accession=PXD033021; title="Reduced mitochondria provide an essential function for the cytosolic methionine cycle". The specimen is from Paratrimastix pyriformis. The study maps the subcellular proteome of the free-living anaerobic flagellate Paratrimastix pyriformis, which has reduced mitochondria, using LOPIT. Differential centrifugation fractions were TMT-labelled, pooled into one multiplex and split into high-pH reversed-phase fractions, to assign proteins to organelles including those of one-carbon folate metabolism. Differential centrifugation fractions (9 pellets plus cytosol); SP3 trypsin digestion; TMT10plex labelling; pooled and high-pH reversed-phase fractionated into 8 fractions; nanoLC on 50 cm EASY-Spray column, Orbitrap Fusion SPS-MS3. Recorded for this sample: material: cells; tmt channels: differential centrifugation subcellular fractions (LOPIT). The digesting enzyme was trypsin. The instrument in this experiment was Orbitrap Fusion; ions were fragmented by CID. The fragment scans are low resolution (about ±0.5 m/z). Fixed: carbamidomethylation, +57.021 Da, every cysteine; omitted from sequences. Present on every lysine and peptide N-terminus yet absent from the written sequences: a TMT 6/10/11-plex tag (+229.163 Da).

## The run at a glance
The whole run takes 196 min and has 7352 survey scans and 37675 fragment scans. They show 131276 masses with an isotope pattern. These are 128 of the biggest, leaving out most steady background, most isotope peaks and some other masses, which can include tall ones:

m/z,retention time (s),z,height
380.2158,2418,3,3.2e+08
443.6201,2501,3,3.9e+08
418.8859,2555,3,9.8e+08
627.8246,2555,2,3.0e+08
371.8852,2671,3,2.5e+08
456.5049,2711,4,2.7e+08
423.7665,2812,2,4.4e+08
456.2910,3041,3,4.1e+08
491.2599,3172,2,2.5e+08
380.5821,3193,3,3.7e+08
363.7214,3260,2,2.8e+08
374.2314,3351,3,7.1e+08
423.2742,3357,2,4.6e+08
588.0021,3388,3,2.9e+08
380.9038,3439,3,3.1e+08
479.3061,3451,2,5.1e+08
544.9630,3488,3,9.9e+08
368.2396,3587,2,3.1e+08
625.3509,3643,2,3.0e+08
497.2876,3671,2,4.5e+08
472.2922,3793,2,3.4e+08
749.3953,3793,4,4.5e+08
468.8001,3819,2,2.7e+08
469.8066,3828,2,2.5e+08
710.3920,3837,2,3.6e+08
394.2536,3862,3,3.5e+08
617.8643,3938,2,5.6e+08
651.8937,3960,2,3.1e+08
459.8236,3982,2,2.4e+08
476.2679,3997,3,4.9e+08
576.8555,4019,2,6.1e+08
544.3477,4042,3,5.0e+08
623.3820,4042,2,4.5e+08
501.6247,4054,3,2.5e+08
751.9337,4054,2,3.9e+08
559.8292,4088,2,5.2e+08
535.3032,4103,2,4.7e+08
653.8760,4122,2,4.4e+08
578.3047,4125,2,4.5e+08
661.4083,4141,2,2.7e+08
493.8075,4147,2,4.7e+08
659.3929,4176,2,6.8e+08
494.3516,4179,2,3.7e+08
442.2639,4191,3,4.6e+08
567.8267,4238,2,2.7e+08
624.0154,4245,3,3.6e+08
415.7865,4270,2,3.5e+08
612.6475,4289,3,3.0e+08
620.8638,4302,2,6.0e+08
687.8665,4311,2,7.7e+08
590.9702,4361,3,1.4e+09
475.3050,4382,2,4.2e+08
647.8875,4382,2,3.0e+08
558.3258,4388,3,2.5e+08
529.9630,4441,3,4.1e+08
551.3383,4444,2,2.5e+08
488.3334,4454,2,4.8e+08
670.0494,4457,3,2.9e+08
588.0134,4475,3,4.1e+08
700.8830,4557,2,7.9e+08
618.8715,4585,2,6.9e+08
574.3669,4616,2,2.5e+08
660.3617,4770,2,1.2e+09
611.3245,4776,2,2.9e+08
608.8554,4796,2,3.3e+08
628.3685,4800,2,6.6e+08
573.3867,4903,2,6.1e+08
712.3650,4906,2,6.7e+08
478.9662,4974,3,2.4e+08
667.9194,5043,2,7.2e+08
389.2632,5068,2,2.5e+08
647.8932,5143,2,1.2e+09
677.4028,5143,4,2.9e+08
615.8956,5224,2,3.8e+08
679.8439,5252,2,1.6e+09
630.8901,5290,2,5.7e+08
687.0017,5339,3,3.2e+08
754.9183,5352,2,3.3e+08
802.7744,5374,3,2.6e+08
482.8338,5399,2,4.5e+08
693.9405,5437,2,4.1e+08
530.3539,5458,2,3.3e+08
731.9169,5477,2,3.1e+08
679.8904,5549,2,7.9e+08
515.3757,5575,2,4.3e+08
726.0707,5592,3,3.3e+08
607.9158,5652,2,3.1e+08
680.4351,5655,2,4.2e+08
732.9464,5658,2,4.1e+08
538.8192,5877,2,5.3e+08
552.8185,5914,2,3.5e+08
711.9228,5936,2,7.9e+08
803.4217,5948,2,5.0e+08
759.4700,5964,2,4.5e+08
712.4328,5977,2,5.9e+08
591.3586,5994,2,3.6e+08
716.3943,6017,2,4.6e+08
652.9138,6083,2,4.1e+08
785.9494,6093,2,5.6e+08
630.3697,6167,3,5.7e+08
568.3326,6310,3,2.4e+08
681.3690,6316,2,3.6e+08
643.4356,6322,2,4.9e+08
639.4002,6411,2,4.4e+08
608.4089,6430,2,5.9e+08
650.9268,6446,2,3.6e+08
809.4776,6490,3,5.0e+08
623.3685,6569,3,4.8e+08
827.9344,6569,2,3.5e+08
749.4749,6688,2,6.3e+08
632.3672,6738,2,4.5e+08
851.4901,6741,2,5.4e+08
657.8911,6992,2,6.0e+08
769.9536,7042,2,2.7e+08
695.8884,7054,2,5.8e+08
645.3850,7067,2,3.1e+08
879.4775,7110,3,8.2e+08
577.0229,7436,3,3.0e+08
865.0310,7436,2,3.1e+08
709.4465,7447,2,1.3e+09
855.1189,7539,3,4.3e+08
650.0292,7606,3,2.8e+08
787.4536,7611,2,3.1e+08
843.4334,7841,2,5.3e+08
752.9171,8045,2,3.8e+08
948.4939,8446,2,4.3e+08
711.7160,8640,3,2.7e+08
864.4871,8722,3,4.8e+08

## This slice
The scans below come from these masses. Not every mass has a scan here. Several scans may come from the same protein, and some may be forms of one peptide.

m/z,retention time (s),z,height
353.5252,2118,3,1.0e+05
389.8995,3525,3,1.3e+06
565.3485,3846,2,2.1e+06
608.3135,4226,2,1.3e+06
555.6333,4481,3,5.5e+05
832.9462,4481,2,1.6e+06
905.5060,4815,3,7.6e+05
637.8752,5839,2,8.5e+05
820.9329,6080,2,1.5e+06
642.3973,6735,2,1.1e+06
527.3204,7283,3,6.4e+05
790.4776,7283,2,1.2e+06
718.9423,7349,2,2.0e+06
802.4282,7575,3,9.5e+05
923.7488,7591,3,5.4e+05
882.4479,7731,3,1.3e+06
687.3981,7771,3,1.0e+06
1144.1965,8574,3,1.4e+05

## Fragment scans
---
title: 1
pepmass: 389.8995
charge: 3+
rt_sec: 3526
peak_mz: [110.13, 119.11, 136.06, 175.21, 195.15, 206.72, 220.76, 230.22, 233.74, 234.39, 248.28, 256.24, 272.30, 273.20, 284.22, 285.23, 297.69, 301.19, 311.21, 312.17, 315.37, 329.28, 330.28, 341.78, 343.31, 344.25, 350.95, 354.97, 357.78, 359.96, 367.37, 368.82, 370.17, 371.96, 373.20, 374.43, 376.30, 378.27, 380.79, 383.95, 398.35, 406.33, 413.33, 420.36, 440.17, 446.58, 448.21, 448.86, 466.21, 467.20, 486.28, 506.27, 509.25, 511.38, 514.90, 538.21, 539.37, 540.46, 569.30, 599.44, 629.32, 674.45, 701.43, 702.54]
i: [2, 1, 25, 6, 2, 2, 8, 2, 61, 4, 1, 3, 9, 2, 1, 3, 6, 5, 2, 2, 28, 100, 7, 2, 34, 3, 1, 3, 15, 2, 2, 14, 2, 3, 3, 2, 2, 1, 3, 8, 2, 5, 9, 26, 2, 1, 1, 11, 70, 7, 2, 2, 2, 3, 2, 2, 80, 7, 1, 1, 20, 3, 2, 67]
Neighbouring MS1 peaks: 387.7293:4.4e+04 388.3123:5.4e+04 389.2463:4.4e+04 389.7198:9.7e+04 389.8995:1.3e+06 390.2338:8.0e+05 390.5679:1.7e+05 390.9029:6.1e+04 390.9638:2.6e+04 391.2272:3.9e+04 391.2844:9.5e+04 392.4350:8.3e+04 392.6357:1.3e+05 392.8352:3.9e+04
Shortlist:
- IPVYHGPR (99%)
Source protein: Metal transporter cnnm-1 (PAPYR_5987, A0ABQ8UGC5)
Ion assignments:
m/z 136.06: immonium Y
m/z 175.21: y1
m/z 220.76: b2(2+)
m/z 233.74: y4(2+)
m/z 272.30: y2
m/z 315.37: y5(2+) or a1
m/z 329.28: y3
m/z 343.31: b1
m/z 383.95: parent-H2O(3+)
m/z 413.33: y7(2+)
m/z 420.36: b5(2+)
m/z 448.86: b6(2+)
m/z 466.21: y4
m/z 467.20: y4 isotope
m/z 511.38: a3
m/z 539.37: b3
m/z 540.46: b3 isotope
m/z 629.32: y5
m/z 702.54: b4

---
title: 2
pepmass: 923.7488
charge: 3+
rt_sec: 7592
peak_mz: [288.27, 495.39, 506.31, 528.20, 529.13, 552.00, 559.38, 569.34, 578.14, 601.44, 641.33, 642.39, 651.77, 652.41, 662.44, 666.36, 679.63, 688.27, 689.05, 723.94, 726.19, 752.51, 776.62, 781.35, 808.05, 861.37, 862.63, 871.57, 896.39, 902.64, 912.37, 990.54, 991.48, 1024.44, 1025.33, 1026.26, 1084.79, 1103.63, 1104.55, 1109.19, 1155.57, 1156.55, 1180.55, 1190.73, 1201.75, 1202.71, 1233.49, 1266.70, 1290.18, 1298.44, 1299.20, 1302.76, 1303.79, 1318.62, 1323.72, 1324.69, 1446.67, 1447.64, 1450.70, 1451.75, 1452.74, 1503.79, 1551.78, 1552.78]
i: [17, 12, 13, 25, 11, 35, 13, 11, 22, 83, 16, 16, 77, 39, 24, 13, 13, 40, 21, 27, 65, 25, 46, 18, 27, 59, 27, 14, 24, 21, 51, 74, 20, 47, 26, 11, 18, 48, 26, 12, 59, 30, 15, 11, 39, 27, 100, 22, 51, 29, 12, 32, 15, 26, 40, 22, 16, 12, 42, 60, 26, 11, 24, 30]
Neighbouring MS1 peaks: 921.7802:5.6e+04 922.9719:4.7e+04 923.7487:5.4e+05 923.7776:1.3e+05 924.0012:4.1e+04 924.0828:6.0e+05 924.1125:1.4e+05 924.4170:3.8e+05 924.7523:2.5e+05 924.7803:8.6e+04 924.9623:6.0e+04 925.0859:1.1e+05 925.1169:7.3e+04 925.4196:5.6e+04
Shortlist:
- SFSDDDQMYGAGYIEGYLTHDR (99%)
Source protein: Phospholipase B-like (PAPYR_2975, A0ABQ8UNI6)
Ion assignments:
m/z 528.20: y4
m/z 529.13: y4 isotope
m/z 641.33: y5
m/z 662.44: y11(2+)
m/z 666.36: b4
m/z 723.94: b11(2+)
m/z 726.19: y13(2+)
m/z 752.51: b12(2+)
m/z 781.35: b5
m/z 808.05: y14(2+)
m/z 861.37: y7
m/z 896.39: b6
m/z 990.54: y8
m/z 991.48: y8 isotope
m/z 1024.44: b7
m/z 1025.33: b7 isotope
m/z 1103.63: y9
m/z 1104.55: y9 isotope
m/z 1155.57: b8
m/z 1156.55: b8 isotope
m/z 1266.70: y10
m/z 1298.44: b21(2+)
m/z 1318.62: b9
m/z 1323.72: y11
m/z 1324.69: y11 isotope
m/z 1446.67: b11
m/z 1447.64: b11 isotope
m/z 1451.75: y13
m/z 1452.74: y13 isotope
m/z 1503.79: b12

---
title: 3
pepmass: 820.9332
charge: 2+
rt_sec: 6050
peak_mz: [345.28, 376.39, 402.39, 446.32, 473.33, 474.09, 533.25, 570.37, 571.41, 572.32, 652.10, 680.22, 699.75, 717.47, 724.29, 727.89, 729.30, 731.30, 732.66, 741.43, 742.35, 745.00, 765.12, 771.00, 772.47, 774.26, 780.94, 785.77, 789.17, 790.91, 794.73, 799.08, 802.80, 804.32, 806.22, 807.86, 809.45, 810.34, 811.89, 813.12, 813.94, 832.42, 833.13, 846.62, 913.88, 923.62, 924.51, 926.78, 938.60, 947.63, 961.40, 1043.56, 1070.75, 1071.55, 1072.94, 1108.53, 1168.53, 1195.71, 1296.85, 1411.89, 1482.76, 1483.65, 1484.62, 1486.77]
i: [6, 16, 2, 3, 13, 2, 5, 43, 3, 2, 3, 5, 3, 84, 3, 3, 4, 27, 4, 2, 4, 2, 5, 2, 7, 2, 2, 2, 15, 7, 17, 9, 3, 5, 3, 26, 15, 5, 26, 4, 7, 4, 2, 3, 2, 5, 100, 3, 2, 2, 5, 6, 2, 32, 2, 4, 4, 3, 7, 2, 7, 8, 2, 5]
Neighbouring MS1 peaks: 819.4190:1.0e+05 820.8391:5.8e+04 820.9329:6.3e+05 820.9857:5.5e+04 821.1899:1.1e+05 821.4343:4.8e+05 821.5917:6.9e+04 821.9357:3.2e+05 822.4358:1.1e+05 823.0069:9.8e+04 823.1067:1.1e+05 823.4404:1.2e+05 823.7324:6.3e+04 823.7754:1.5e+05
Shortlist:
- DTSFEDFPPK (99%)
Source protein: Phospholipase B-like (PAPYR_2975, A0ABQ8UNI6)
Ion assignments:
m/z 345.28: b1
m/z 376.39: y1
m/z 446.32: b2
m/z 473.33: y2
m/z 533.25: b3
m/z 570.37: y3
m/z 571.41: y3 isotope
m/z 717.47: y4
m/z 809.45: b5
m/z 810.34: b5 isotope
m/z 811.89: parent-H2O(2+)
m/z 924.51: b6
m/z 1043.56: a7
m/z 1071.55: b7
m/z 1168.53: b8
m/z 1195.71: y8
m/z 1296.85: y9

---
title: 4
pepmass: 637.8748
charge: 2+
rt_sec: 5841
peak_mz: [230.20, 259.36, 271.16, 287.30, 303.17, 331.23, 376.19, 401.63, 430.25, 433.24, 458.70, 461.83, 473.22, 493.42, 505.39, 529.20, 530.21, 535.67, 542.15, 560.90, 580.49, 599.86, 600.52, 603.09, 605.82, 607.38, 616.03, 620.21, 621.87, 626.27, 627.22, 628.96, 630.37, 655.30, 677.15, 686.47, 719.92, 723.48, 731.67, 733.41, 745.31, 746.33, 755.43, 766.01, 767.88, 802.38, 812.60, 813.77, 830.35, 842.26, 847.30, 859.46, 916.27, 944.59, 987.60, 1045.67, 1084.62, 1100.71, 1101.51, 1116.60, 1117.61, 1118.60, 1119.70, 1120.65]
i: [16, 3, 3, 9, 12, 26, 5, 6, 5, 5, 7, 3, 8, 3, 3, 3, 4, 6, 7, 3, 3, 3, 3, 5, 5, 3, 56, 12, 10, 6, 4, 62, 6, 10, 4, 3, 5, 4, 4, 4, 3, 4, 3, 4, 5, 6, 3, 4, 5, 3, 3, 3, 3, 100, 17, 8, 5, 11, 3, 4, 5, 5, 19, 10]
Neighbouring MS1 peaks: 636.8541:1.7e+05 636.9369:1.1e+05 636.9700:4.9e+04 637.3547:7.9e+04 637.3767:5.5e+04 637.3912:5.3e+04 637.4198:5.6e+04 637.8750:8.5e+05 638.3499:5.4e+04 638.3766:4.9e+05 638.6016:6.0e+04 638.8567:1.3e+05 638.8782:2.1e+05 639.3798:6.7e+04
Shortlist:
- TPNLFGGAIR (99%)
Source protein: DExH-box ATP-dependent RNA helicase DExH14 (PAPYR_865, A0ABQ8UVX9)
Ion assignments:
m/z 271.16: y2-NH3
m/z 303.17: a1
m/z 331.23: b1
m/z 473.22: y5
m/z 542.15: b3
m/z 620.21: y6
m/z 628.96: parent-H2O(2+)
m/z 655.30: b4
m/z 733.41: y7
m/z 802.38: b5
m/z 830.35: y8-NH3
m/z 847.30: y8
m/z 859.46: b6
m/z 944.59: y9
m/z 987.60: b8
m/z 1100.71: b9
m/z 1101.51: b9 isotope

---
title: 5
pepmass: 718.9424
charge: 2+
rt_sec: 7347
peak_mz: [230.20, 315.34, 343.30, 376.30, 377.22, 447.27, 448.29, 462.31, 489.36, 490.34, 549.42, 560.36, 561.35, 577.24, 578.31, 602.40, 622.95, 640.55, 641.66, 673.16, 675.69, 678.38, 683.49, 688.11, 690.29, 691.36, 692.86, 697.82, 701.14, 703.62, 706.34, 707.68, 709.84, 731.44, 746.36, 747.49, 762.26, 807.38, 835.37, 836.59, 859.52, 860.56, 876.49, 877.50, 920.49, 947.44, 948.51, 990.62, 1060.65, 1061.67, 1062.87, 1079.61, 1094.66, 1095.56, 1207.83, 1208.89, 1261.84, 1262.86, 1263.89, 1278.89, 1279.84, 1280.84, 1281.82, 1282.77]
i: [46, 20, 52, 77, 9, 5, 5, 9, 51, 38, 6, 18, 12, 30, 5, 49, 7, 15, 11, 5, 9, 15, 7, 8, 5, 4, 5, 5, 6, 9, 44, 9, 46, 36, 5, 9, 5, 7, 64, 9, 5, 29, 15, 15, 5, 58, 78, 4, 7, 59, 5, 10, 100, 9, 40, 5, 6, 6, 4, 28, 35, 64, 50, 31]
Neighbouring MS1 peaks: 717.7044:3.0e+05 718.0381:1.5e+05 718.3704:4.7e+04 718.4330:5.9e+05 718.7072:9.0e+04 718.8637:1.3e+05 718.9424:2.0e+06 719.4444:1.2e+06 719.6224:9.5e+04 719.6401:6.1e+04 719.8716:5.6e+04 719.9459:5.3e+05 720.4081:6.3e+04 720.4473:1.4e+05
Shortlist:
- LFSEELLK (99%)
Source protein: Calponin-homology (CH) domain-containing protein (PAPYR_7456, A0ABQ8UIQ5)
Ion assignments:
m/z 315.34: a1
m/z 343.30: b1
m/z 376.30: y1
m/z 377.22: y1 isotope
m/z 462.31: a2
m/z 489.36: y2
m/z 549.42: a3
m/z 560.36: b3-NH3
m/z 577.24: b3
m/z 578.31: b3 isotope
m/z 602.40: y3
m/z 678.38: a4
m/z 706.34: b4
m/z 709.84: parent-H2O(2+)
m/z 731.44: y4
m/z 807.38: a5
m/z 835.37: b5
m/z 860.56: y5
m/z 920.49: a6
m/z 947.44: y6
m/z 948.51: b6
m/z 1061.67: b7
m/z 1062.87: b7 isotope
m/z 1094.66: y7
m/z 1095.56: y7 isotope

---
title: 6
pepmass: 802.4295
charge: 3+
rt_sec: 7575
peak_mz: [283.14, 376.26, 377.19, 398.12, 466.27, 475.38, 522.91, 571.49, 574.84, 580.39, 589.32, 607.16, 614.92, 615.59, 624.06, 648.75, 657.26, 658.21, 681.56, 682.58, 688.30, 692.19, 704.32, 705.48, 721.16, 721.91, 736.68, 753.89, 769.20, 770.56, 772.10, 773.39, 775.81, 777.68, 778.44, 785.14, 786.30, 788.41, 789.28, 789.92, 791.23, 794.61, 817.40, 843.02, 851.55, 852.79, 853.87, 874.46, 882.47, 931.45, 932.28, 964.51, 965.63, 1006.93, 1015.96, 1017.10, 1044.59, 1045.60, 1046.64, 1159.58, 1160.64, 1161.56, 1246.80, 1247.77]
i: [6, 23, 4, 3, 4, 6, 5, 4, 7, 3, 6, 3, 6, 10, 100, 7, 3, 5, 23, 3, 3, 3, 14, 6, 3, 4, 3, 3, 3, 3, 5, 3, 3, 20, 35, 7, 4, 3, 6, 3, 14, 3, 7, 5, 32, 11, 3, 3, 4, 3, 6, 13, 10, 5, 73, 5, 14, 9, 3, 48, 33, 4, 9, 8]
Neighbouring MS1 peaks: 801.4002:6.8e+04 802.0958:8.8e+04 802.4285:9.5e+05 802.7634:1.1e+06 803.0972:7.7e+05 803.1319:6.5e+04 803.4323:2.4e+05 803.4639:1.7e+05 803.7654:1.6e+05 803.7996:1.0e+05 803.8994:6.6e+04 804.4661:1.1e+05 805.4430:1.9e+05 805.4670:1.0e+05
Shortlist:
- VASSNEGGLDPGQLFDNVK (99%)
Source protein: DExH-box ATP-dependent RNA helicase DExH14 (PAPYR_865, A0ABQ8UVX9)
Ion assignments:
m/z 376.26: y1
m/z 377.19: y1 isotope
m/z 475.38: y2
m/z 522.91: b9(2+)
m/z 580.39: b10(2+)
m/z 589.32: y3
m/z 624.06: y9(2+)
m/z 681.56: y10(2+)
m/z 688.30: b5
m/z 704.32: y4
m/z 705.48: y4 isotope
m/z 777.68: b14(2+)
m/z 817.40: b6
m/z 851.55: y5 or b15(2+)
m/z 874.46: b7
m/z 931.45: b8
m/z 964.51: y6
m/z 965.63: y6 isotope
m/z 1015.96: b18(2+)
m/z 1044.59: b9
m/z 1045.60: b9 isotope
m/z 1159.58: b10
m/z 1160.64: b10 isotope
m/z 1246.80: y9
m/z 1247.77: y9 isotope

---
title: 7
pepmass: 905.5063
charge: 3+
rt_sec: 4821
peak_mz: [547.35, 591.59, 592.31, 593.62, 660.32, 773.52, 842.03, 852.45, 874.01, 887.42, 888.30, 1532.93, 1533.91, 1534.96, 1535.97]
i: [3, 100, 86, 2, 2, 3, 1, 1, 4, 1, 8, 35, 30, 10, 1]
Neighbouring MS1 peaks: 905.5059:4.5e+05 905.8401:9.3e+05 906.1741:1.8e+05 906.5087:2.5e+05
Shortlist: not identified

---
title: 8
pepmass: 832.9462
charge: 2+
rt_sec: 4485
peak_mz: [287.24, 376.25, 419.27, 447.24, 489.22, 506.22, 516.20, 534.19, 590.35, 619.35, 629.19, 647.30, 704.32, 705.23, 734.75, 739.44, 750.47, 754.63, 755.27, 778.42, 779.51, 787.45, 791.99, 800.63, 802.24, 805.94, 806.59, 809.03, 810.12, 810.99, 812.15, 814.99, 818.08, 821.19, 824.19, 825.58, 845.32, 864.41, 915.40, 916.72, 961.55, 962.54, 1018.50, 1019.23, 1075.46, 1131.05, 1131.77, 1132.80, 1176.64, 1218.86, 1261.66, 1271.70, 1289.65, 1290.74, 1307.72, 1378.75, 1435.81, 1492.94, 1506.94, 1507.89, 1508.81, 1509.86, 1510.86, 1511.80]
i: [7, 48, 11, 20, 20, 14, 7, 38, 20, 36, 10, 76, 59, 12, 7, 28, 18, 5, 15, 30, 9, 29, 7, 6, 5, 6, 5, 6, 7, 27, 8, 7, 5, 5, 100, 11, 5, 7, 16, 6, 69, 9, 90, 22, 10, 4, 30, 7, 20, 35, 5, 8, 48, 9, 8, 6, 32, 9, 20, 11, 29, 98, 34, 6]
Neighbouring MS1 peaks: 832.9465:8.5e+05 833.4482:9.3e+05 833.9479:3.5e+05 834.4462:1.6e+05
Shortlist:
- GCSLGPNCTLK (99%)
Source protein: Translation initiation factor eIF2B subunit gamma (PAPYR_3727, A0ABQ8ULD3)
Ion assignments:
m/z 287.24: b1
m/z 376.25: y1
m/z 419.27: a2
m/z 447.24: b2
m/z 489.22: y2
m/z 506.22: a3
m/z 516.20: b3-H2O
m/z 534.19: b3
m/z 590.35: y3
m/z 619.35: a4
m/z 629.19: b4-H2O
m/z 647.30: b4
m/z 704.32: b5
m/z 705.23: b5 isotope
m/z 750.47: y4
m/z 824.19: parent-H2O(2+)
m/z 864.41: y5
m/z 915.40: b7
m/z 961.55: y6
m/z 962.54: y6 isotope
m/z 1018.50: y7
m/z 1075.46: b8
m/z 1131.77: y8
m/z 1132.80: y8 isotope
m/z 1176.64: b9
m/z 1218.86: y9
m/z 1261.66: a10
m/z 1271.70: b10-H2O
m/z 1289.65: b10
m/z 1290.74: b10 isotope
m/z 1378.75: y10

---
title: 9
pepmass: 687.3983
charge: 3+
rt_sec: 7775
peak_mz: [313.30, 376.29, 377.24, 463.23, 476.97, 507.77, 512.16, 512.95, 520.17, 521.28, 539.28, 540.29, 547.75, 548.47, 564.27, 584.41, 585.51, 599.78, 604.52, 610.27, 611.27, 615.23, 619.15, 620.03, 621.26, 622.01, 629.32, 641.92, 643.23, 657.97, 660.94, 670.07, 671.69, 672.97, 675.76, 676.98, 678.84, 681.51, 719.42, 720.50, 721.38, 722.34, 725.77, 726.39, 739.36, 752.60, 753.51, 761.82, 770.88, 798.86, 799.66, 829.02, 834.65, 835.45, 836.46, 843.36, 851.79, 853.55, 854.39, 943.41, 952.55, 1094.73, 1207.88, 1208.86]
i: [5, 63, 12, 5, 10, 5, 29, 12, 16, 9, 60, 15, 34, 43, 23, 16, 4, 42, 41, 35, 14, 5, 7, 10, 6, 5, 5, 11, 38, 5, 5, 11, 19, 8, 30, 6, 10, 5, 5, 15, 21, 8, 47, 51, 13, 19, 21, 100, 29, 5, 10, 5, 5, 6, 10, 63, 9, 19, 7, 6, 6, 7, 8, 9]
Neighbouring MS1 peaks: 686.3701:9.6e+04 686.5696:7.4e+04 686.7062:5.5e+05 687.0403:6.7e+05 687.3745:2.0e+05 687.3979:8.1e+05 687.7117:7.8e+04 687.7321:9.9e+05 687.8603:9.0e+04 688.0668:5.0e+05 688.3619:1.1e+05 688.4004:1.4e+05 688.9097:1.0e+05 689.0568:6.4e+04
Shortlist:
- LGLAPAAEAALNEAYK (99%)
Source protein: Uncharacterized protein (PAPYR_2286, A0ABQ8UV54)
Ion assignments:
m/z 376.29: y1
m/z 377.24: y1 isotope
m/z 476.97: b8(2+)
m/z 512.16: b9(2+)
m/z 539.28: y2
m/z 540.29: y2 isotope
m/z 547.75: b10(2+)
m/z 584.41: b4
m/z 585.51: b4 isotope
m/z 604.52: b11(2+)
m/z 610.27: y3
m/z 611.27: y3 isotope
m/z 721.38: y4-H2O
m/z 726.39: b13(2+)
m/z 739.36: y4
m/z 752.60: b6
m/z 761.82: b14(2+)
m/z 835.45: y5-H2O
m/z 836.46: y5-NH3
m/z 843.36: b15(2+)
m/z 853.55: y5
m/z 854.39: y5 isotope
m/z 952.55: b8
m/z 1094.73: b10
m/z 1207.88: b11

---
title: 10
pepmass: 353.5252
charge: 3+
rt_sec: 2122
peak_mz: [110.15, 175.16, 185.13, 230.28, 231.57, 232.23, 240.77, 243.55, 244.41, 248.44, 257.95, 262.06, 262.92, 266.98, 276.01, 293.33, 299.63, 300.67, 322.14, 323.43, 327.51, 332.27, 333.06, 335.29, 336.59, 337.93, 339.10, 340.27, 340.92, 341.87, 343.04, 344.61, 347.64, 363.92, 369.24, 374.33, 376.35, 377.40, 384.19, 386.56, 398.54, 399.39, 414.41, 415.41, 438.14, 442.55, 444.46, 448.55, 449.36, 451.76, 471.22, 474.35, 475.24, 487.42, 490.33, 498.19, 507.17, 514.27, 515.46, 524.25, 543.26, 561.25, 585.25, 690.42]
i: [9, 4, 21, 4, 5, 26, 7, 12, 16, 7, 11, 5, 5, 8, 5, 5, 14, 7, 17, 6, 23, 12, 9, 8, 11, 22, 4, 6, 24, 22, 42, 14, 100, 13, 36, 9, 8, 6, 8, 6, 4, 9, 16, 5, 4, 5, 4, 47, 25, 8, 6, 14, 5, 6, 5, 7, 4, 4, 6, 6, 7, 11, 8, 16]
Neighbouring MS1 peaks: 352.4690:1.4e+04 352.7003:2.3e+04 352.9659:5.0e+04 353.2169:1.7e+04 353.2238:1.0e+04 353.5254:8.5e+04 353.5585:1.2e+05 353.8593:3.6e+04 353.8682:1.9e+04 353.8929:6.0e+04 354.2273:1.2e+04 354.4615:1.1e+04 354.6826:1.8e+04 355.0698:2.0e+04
Shortlist:
- LMSEHGR (99%)
Source protein: Translation initiation factor eIF2B subunit gamma (PAPYR_3727, A0ABQ8ULD3)
Ion assignments:
m/z 110.15: immonium H
m/z 175.16: y1
m/z 185.13: y3(2+)
m/z 232.23: y2
m/z 293.33: y5(2+)
m/z 347.64: parent-H2O(3+)
m/z 369.24: y3
m/z 414.41: b5(2+)
m/z 474.35: b2
m/z 475.24: b2 isotope
m/z 498.19: y4
m/z 561.25: b3
m/z 585.25: y5
m/z 690.42: b4

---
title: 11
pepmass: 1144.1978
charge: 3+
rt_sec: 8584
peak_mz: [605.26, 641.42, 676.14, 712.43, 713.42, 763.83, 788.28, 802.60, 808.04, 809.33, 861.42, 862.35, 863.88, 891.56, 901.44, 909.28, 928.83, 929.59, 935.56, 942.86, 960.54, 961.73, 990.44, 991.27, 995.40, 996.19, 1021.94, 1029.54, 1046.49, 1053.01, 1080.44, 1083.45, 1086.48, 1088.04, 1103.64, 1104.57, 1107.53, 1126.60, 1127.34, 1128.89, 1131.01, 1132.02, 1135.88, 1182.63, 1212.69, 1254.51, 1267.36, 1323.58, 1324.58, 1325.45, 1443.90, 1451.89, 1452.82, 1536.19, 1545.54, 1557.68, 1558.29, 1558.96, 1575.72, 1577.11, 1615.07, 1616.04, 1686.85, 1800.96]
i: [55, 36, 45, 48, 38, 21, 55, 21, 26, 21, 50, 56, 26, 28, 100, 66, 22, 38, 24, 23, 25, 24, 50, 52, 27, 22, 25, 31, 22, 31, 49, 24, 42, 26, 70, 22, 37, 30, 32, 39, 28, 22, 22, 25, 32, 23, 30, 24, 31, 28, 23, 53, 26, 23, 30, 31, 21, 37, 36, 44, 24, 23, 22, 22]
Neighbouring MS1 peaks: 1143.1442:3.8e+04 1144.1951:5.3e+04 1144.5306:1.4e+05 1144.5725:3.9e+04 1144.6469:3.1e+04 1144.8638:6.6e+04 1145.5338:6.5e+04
Relative to scan 2, this peptide measures about 661.35 Da heavier. Shared peaks include that scan's y5, y7, y8, y9, y11, y13 and y14(2+). Shifted by that mass, divided by the ion's charge: scan 2's b6 to 1557.68 (b13 here), b12(2+) to 1083.45 (b19(2+) here).
Shortlist:
- LYVASGASFSDDDQMYGAGYIEGYLTHDR (99%)
Source protein: Phospholipase B-like (PAPYR_2975, A0ABQ8UNI6)
Ion assignments:
m/z 605.26: b3
m/z 641.42: y5
m/z 802.60: b6-H2O
m/z 808.04: y14(2+)
m/z 861.42: y7
m/z 891.56: b7
m/z 909.28: b15(2+)
m/z 942.86: y26(3+)
m/z 960.54: b8-H2O
m/z 990.44: y8
m/z 995.40: y17(2+)
m/z 1083.45: b19(2+)
m/z 1103.64: y9
m/z 1104.57: y9 isotope
m/z 1212.69: b10
m/z 1323.58: y11
m/z 1451.89: y13
m/z 1452.82: y13 isotope
m/z 1557.68: b13

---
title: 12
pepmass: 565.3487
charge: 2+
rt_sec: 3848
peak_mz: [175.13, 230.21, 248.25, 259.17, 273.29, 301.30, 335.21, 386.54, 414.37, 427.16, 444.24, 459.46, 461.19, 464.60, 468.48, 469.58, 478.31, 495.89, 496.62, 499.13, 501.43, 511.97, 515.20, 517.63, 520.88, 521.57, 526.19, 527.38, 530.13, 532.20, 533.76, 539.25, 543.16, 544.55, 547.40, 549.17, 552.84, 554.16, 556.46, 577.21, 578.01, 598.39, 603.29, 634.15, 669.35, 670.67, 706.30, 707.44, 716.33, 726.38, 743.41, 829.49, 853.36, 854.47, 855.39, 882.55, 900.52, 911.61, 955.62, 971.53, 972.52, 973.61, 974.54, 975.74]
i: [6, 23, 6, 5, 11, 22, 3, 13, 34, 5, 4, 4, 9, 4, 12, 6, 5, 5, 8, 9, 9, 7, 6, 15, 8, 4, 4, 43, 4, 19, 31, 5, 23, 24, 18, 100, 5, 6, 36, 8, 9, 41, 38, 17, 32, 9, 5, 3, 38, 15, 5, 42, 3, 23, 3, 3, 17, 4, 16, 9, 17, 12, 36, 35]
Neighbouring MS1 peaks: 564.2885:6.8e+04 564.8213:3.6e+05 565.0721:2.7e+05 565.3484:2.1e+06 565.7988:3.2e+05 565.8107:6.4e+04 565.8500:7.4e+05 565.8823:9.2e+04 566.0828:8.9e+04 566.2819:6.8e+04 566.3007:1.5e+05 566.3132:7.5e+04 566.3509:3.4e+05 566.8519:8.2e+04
Shortlist:
- ALLAAGQTR (99%)
Source protein: DExH-box ATP-dependent RNA helicase DExH14 (PAPYR_865, A0ABQ8UVX9)
Ion assignments:
m/z 175.13: y1
m/z 259.17: y2-NH3
m/z 273.29: a1
m/z 301.30: b1
m/z 414.37: b2
m/z 444.24: y4-NH3
m/z 461.19: y4
m/z 515.20: y5-NH3
m/z 527.38: b3
m/z 532.20: y5
m/z 556.46: parent-H2O(2+)
m/z 598.39: b4
m/z 603.29: y6
m/z 669.35: b5
m/z 716.33: y7
m/z 726.38: b6
m/z 829.49: y8
m/z 854.47: b7
m/z 855.39: b7 isotope
m/z 955.62: b8

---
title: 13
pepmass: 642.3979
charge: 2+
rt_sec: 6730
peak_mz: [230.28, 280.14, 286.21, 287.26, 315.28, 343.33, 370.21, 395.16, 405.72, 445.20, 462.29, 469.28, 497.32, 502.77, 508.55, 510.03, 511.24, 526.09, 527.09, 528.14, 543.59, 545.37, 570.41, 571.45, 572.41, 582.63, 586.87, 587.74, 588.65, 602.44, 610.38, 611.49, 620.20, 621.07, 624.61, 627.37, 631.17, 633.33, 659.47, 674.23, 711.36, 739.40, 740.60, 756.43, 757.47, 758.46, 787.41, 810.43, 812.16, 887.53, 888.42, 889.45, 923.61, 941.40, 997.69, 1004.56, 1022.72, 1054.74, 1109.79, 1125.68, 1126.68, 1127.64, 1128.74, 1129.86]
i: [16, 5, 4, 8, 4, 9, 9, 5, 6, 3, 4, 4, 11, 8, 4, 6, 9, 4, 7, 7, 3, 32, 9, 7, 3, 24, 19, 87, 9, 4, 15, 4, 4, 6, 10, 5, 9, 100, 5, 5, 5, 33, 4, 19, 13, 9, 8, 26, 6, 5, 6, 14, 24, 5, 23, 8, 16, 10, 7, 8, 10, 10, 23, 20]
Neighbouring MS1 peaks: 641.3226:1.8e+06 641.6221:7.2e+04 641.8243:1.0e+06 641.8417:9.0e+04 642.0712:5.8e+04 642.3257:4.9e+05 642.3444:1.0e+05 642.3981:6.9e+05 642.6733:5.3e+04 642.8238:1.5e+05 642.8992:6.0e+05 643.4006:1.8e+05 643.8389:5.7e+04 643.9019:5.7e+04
Shortlist:
- GPILEAIVSR (99%)
Source protein: DExH-box ATP-dependent RNA helicase DExH14 (PAPYR_865, A0ABQ8UVX9)
Ion assignments:
m/z 287.26: b1
m/z 469.28: a3
m/z 497.32: b3
m/z 545.37: y5
m/z 610.38: b4
m/z 611.49: b4 isotope
m/z 633.33: parent-H2O(2+)
m/z 739.40: b5
m/z 787.41: y7
m/z 810.43: b6
m/z 923.61: b7
m/z 997.69: y9
m/z 1004.56: b8-H2O
m/z 1022.72: b8
m/z 1109.79: b9

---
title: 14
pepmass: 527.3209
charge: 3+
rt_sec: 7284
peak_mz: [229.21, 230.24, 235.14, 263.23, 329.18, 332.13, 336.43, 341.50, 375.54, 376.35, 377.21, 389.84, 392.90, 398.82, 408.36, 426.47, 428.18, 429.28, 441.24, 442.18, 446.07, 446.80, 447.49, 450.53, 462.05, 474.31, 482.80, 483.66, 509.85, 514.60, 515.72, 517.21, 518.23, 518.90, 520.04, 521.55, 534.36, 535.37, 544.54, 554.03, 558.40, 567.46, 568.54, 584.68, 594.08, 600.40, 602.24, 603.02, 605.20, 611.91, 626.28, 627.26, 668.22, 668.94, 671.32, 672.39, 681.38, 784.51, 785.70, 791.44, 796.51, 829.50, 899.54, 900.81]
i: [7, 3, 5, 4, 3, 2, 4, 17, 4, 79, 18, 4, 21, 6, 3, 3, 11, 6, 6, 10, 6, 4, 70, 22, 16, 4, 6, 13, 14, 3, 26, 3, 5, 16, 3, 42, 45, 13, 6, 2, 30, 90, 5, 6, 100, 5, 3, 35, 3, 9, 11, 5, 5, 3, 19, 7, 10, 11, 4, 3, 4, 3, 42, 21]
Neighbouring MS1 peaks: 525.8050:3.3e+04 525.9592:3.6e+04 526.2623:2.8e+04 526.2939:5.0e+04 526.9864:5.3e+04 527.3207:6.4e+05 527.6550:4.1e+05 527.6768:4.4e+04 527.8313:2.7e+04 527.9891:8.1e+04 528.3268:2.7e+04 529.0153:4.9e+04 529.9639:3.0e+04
Shortlist:
- VLTGALDFSAK (99%)
Source protein: Metal transporter cnnm-1 (PAPYR_5987, A0ABQ8UGC5)
Ion assignments:
m/z 329.18: b1
m/z 341.50: y4(2+)
m/z 376.35: y1
m/z 377.21: y1 isotope
m/z 392.90: b6(2+)
m/z 398.82: y5(2+)
m/z 442.18: b2
m/z 447.49: y2
m/z 450.53: b7(2+)
m/z 521.55: parent-H2O(3+)
m/z 534.36: y3
m/z 535.37: y3 isotope
m/z 558.40: b9-H2O(2+)
m/z 567.46: b9(2+)
m/z 594.08: b10-H2O(2+)
m/z 600.40: b4
m/z 603.02: b10(2+)
m/z 626.28: y10(2+)
m/z 671.32: b5
m/z 672.39: b5 isotope
m/z 681.38: y4
m/z 784.51: b6
m/z 785.70: b6 isotope
m/z 796.51: y5
m/z 899.54: b7

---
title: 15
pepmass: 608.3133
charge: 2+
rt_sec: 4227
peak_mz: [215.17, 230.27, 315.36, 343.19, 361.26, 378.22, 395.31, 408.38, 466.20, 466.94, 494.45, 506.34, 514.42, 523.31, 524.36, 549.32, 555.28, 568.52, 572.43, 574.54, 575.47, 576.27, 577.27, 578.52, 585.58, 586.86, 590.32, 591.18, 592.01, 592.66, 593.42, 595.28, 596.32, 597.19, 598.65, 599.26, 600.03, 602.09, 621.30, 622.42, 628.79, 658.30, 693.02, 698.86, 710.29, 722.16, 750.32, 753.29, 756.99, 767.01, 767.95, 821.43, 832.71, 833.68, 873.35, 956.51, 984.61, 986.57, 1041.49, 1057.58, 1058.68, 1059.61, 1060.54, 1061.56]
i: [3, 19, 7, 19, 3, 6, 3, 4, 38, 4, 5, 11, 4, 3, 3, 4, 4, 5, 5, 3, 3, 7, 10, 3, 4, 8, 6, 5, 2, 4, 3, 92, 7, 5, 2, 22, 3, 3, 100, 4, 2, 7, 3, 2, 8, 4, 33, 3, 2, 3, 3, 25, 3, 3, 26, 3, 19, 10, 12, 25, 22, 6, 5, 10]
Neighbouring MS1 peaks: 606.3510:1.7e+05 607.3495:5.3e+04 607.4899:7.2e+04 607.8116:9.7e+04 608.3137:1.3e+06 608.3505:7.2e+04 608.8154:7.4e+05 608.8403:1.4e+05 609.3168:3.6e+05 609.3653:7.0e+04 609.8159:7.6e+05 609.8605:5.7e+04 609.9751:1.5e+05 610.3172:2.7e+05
Shortlist:
- LYDEAYGR (99%)
Source protein: Uncharacterized protein (PAPYR_2286, A0ABQ8UV54)
Ion assignments:
m/z 215.17: y2-NH3
m/z 343.19: b1
m/z 378.22: y3-NH3
m/z 395.31: y3
m/z 466.20: y4
m/z 506.34: b2
m/z 577.27: y5-H2O
m/z 595.28: y5
m/z 596.32: y5 isotope
m/z 599.26: parent-H2O(2+)
m/z 621.30: b3
m/z 622.42: b3 isotope
m/z 710.29: y6
m/z 750.32: b4
m/z 821.43: b5
m/z 873.35: y7
m/z 956.51: a6
m/z 984.61: b6
m/z 1041.49: b7

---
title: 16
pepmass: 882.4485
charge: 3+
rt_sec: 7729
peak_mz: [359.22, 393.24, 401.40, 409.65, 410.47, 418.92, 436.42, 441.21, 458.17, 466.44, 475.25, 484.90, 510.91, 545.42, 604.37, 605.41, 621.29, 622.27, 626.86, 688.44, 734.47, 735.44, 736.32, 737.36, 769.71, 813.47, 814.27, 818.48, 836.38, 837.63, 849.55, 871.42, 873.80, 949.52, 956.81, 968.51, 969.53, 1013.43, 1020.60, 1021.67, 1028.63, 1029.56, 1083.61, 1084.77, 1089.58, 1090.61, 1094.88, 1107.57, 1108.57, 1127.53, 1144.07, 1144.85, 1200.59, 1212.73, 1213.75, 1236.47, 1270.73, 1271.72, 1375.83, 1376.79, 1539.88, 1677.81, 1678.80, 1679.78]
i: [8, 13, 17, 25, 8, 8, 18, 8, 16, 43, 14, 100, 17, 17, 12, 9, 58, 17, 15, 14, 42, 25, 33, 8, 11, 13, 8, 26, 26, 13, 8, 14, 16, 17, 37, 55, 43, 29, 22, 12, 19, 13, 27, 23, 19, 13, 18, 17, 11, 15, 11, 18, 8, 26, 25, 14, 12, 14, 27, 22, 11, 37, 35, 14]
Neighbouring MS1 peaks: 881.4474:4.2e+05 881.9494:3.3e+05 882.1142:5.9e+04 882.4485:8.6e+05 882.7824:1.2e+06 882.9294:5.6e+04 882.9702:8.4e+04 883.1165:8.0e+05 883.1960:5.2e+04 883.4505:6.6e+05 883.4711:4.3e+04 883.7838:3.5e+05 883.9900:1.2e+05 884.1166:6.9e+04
Shortlist:
- YPNMTLASYYEDPHIYVLAR (99%)
Source protein: Translation initiation factor eIF2B subunit gamma (PAPYR_3727, A0ABQ8ULD3)
Ion assignments:
m/z 359.22: y3
m/z 393.24: b1
m/z 418.92: b5(2+)
m/z 436.42: y7(2+)
m/z 484.90: y8(2+)
m/z 510.91: b7(2+)
m/z 604.37: b3
m/z 621.29: y5
m/z 622.27: y5 isotope
m/z 688.44: y11(2+)
m/z 734.47: y6
m/z 813.47: y13(2+)
m/z 818.48: b5-H2O
m/z 836.38: b5
m/z 871.42: y7
m/z 949.52: b6
m/z 956.81: b14(2+)
m/z 968.51: y8
m/z 969.53: y8 isotope
m/z 1020.60: b7
m/z 1083.61: y9
m/z 1084.77: y9 isotope
m/z 1089.58: b8-H2O
m/z 1094.88: b16(2+)
m/z 1107.57: b8
m/z 1108.57: b8 isotope
m/z 1127.53: y19(2+)
m/z 1144.07: b17(2+)
m/z 1200.59: b18(2+)
m/z 1212.73: y10
m/z 1213.75: y10 isotope
m/z 1236.47: b19(2+)
m/z 1270.73: b9
m/z 1375.83: y11
m/z 1376.79: y11 isotope
m/z 1677.81: b12
m/z 1678.80: b12 isotope

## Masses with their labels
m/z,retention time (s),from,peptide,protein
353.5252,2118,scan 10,LMSEHGR,Translation initiation factor eIF2B subunit gamma (A0ABQ8ULD3)
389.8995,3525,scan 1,IPVYHGPR,Metal transporter cnnm-1 (A0ABQ8UGC5)
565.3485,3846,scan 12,ALLAAGQTR,DExH-box ATP-dependent RNA helicase DExH14 (A0ABQ8UVX9)
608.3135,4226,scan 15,LYDEAYGR,Uncharacterized protein (A0ABQ8UV54)
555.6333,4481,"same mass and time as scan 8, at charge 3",GCSLGPNCTLK,Translation initiation factor eIF2B subunit gamma (A0ABQ8ULD3)
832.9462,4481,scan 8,GCSLGPNCTLK,Translation initiation factor eIF2B subunit gamma (A0ABQ8ULD3)
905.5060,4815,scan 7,unknown,-
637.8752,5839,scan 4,TPNLFGGAIR,DExH-box ATP-dependent RNA helicase DExH14 (A0ABQ8UVX9)
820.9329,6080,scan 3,DTSFEDFPPK,Phospholipase B-like (A0ABQ8UNI6)
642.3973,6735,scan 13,GPILEAIVSR,DExH-box ATP-dependent RNA helicase DExH14 (A0ABQ8UVX9)
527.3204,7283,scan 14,VLTGALDFSAK,Metal transporter cnnm-1 (A0ABQ8UGC5)
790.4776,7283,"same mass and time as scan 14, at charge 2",VLTGALDFSAK,Metal transporter cnnm-1 (A0ABQ8UGC5)
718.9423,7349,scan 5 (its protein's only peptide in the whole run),LFSEELLK,Calponin-homology (CH) domain-containing protein (A0ABQ8UIQ5) (rests on one peptide)
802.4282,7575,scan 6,VASSNEGGLDPGQLFDNVK,DExH-box ATP-dependent RNA helicase DExH14 (A0ABQ8UVX9)
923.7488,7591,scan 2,SFSDDDQMYGAGYIEGYLTHDR,Phospholipase B-like (A0ABQ8UNI6)
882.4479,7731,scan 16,YPNMTLASYYEDPHIYVLAR,Translation initiation factor eIF2B subunit gamma (A0ABQ8ULD3)
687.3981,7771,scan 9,LGLAPAAEAALNEAYK,Uncharacterized protein (A0ABQ8UV54)
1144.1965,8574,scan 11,LYVASGASFSDDDQMYGAGYIEGYLTHDR,Phospholipase B-like (A0ABQ8UNI6)

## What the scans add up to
- Scans 1 and 14: 2 peptides of Metal transporter cnnm-1 (PAPYR_5987, A0ABQ8UGC5). These scans cover residues 255-265 and 302-309 of its 856 residues.
- Scans 2, 3 and 11: 3 peptides of Phospholipase B-like (PAPYR_2975, A0ABQ8UNI6). These scans cover residues 59-87 and 97-106 of its 619 residues.
- Scans 4, 6, 12 and 13: 4 peptides of DExH-box ATP-dependent RNA helicase DExH14 (PAPYR_865, A0ABQ8UVX9). These scans cover residues 275-293, 748-756, 1451-1460 and 1814-1823 of its 2067 residues.
- Scans 8, 10 and 16: 3 peptides of Translation initiation factor eIF2B subunit gamma (PAPYR_3727, A0ABQ8ULD3). These scans cover residues 214-233, 274-280 and 585-595 of its 669 residues.
- Scans 9 and 15: 2 peptides of Uncharacterized protein (PAPYR_2286, A0ABQ8UV54). These scans cover residues 234-241 and 304-319 of its 382 residues.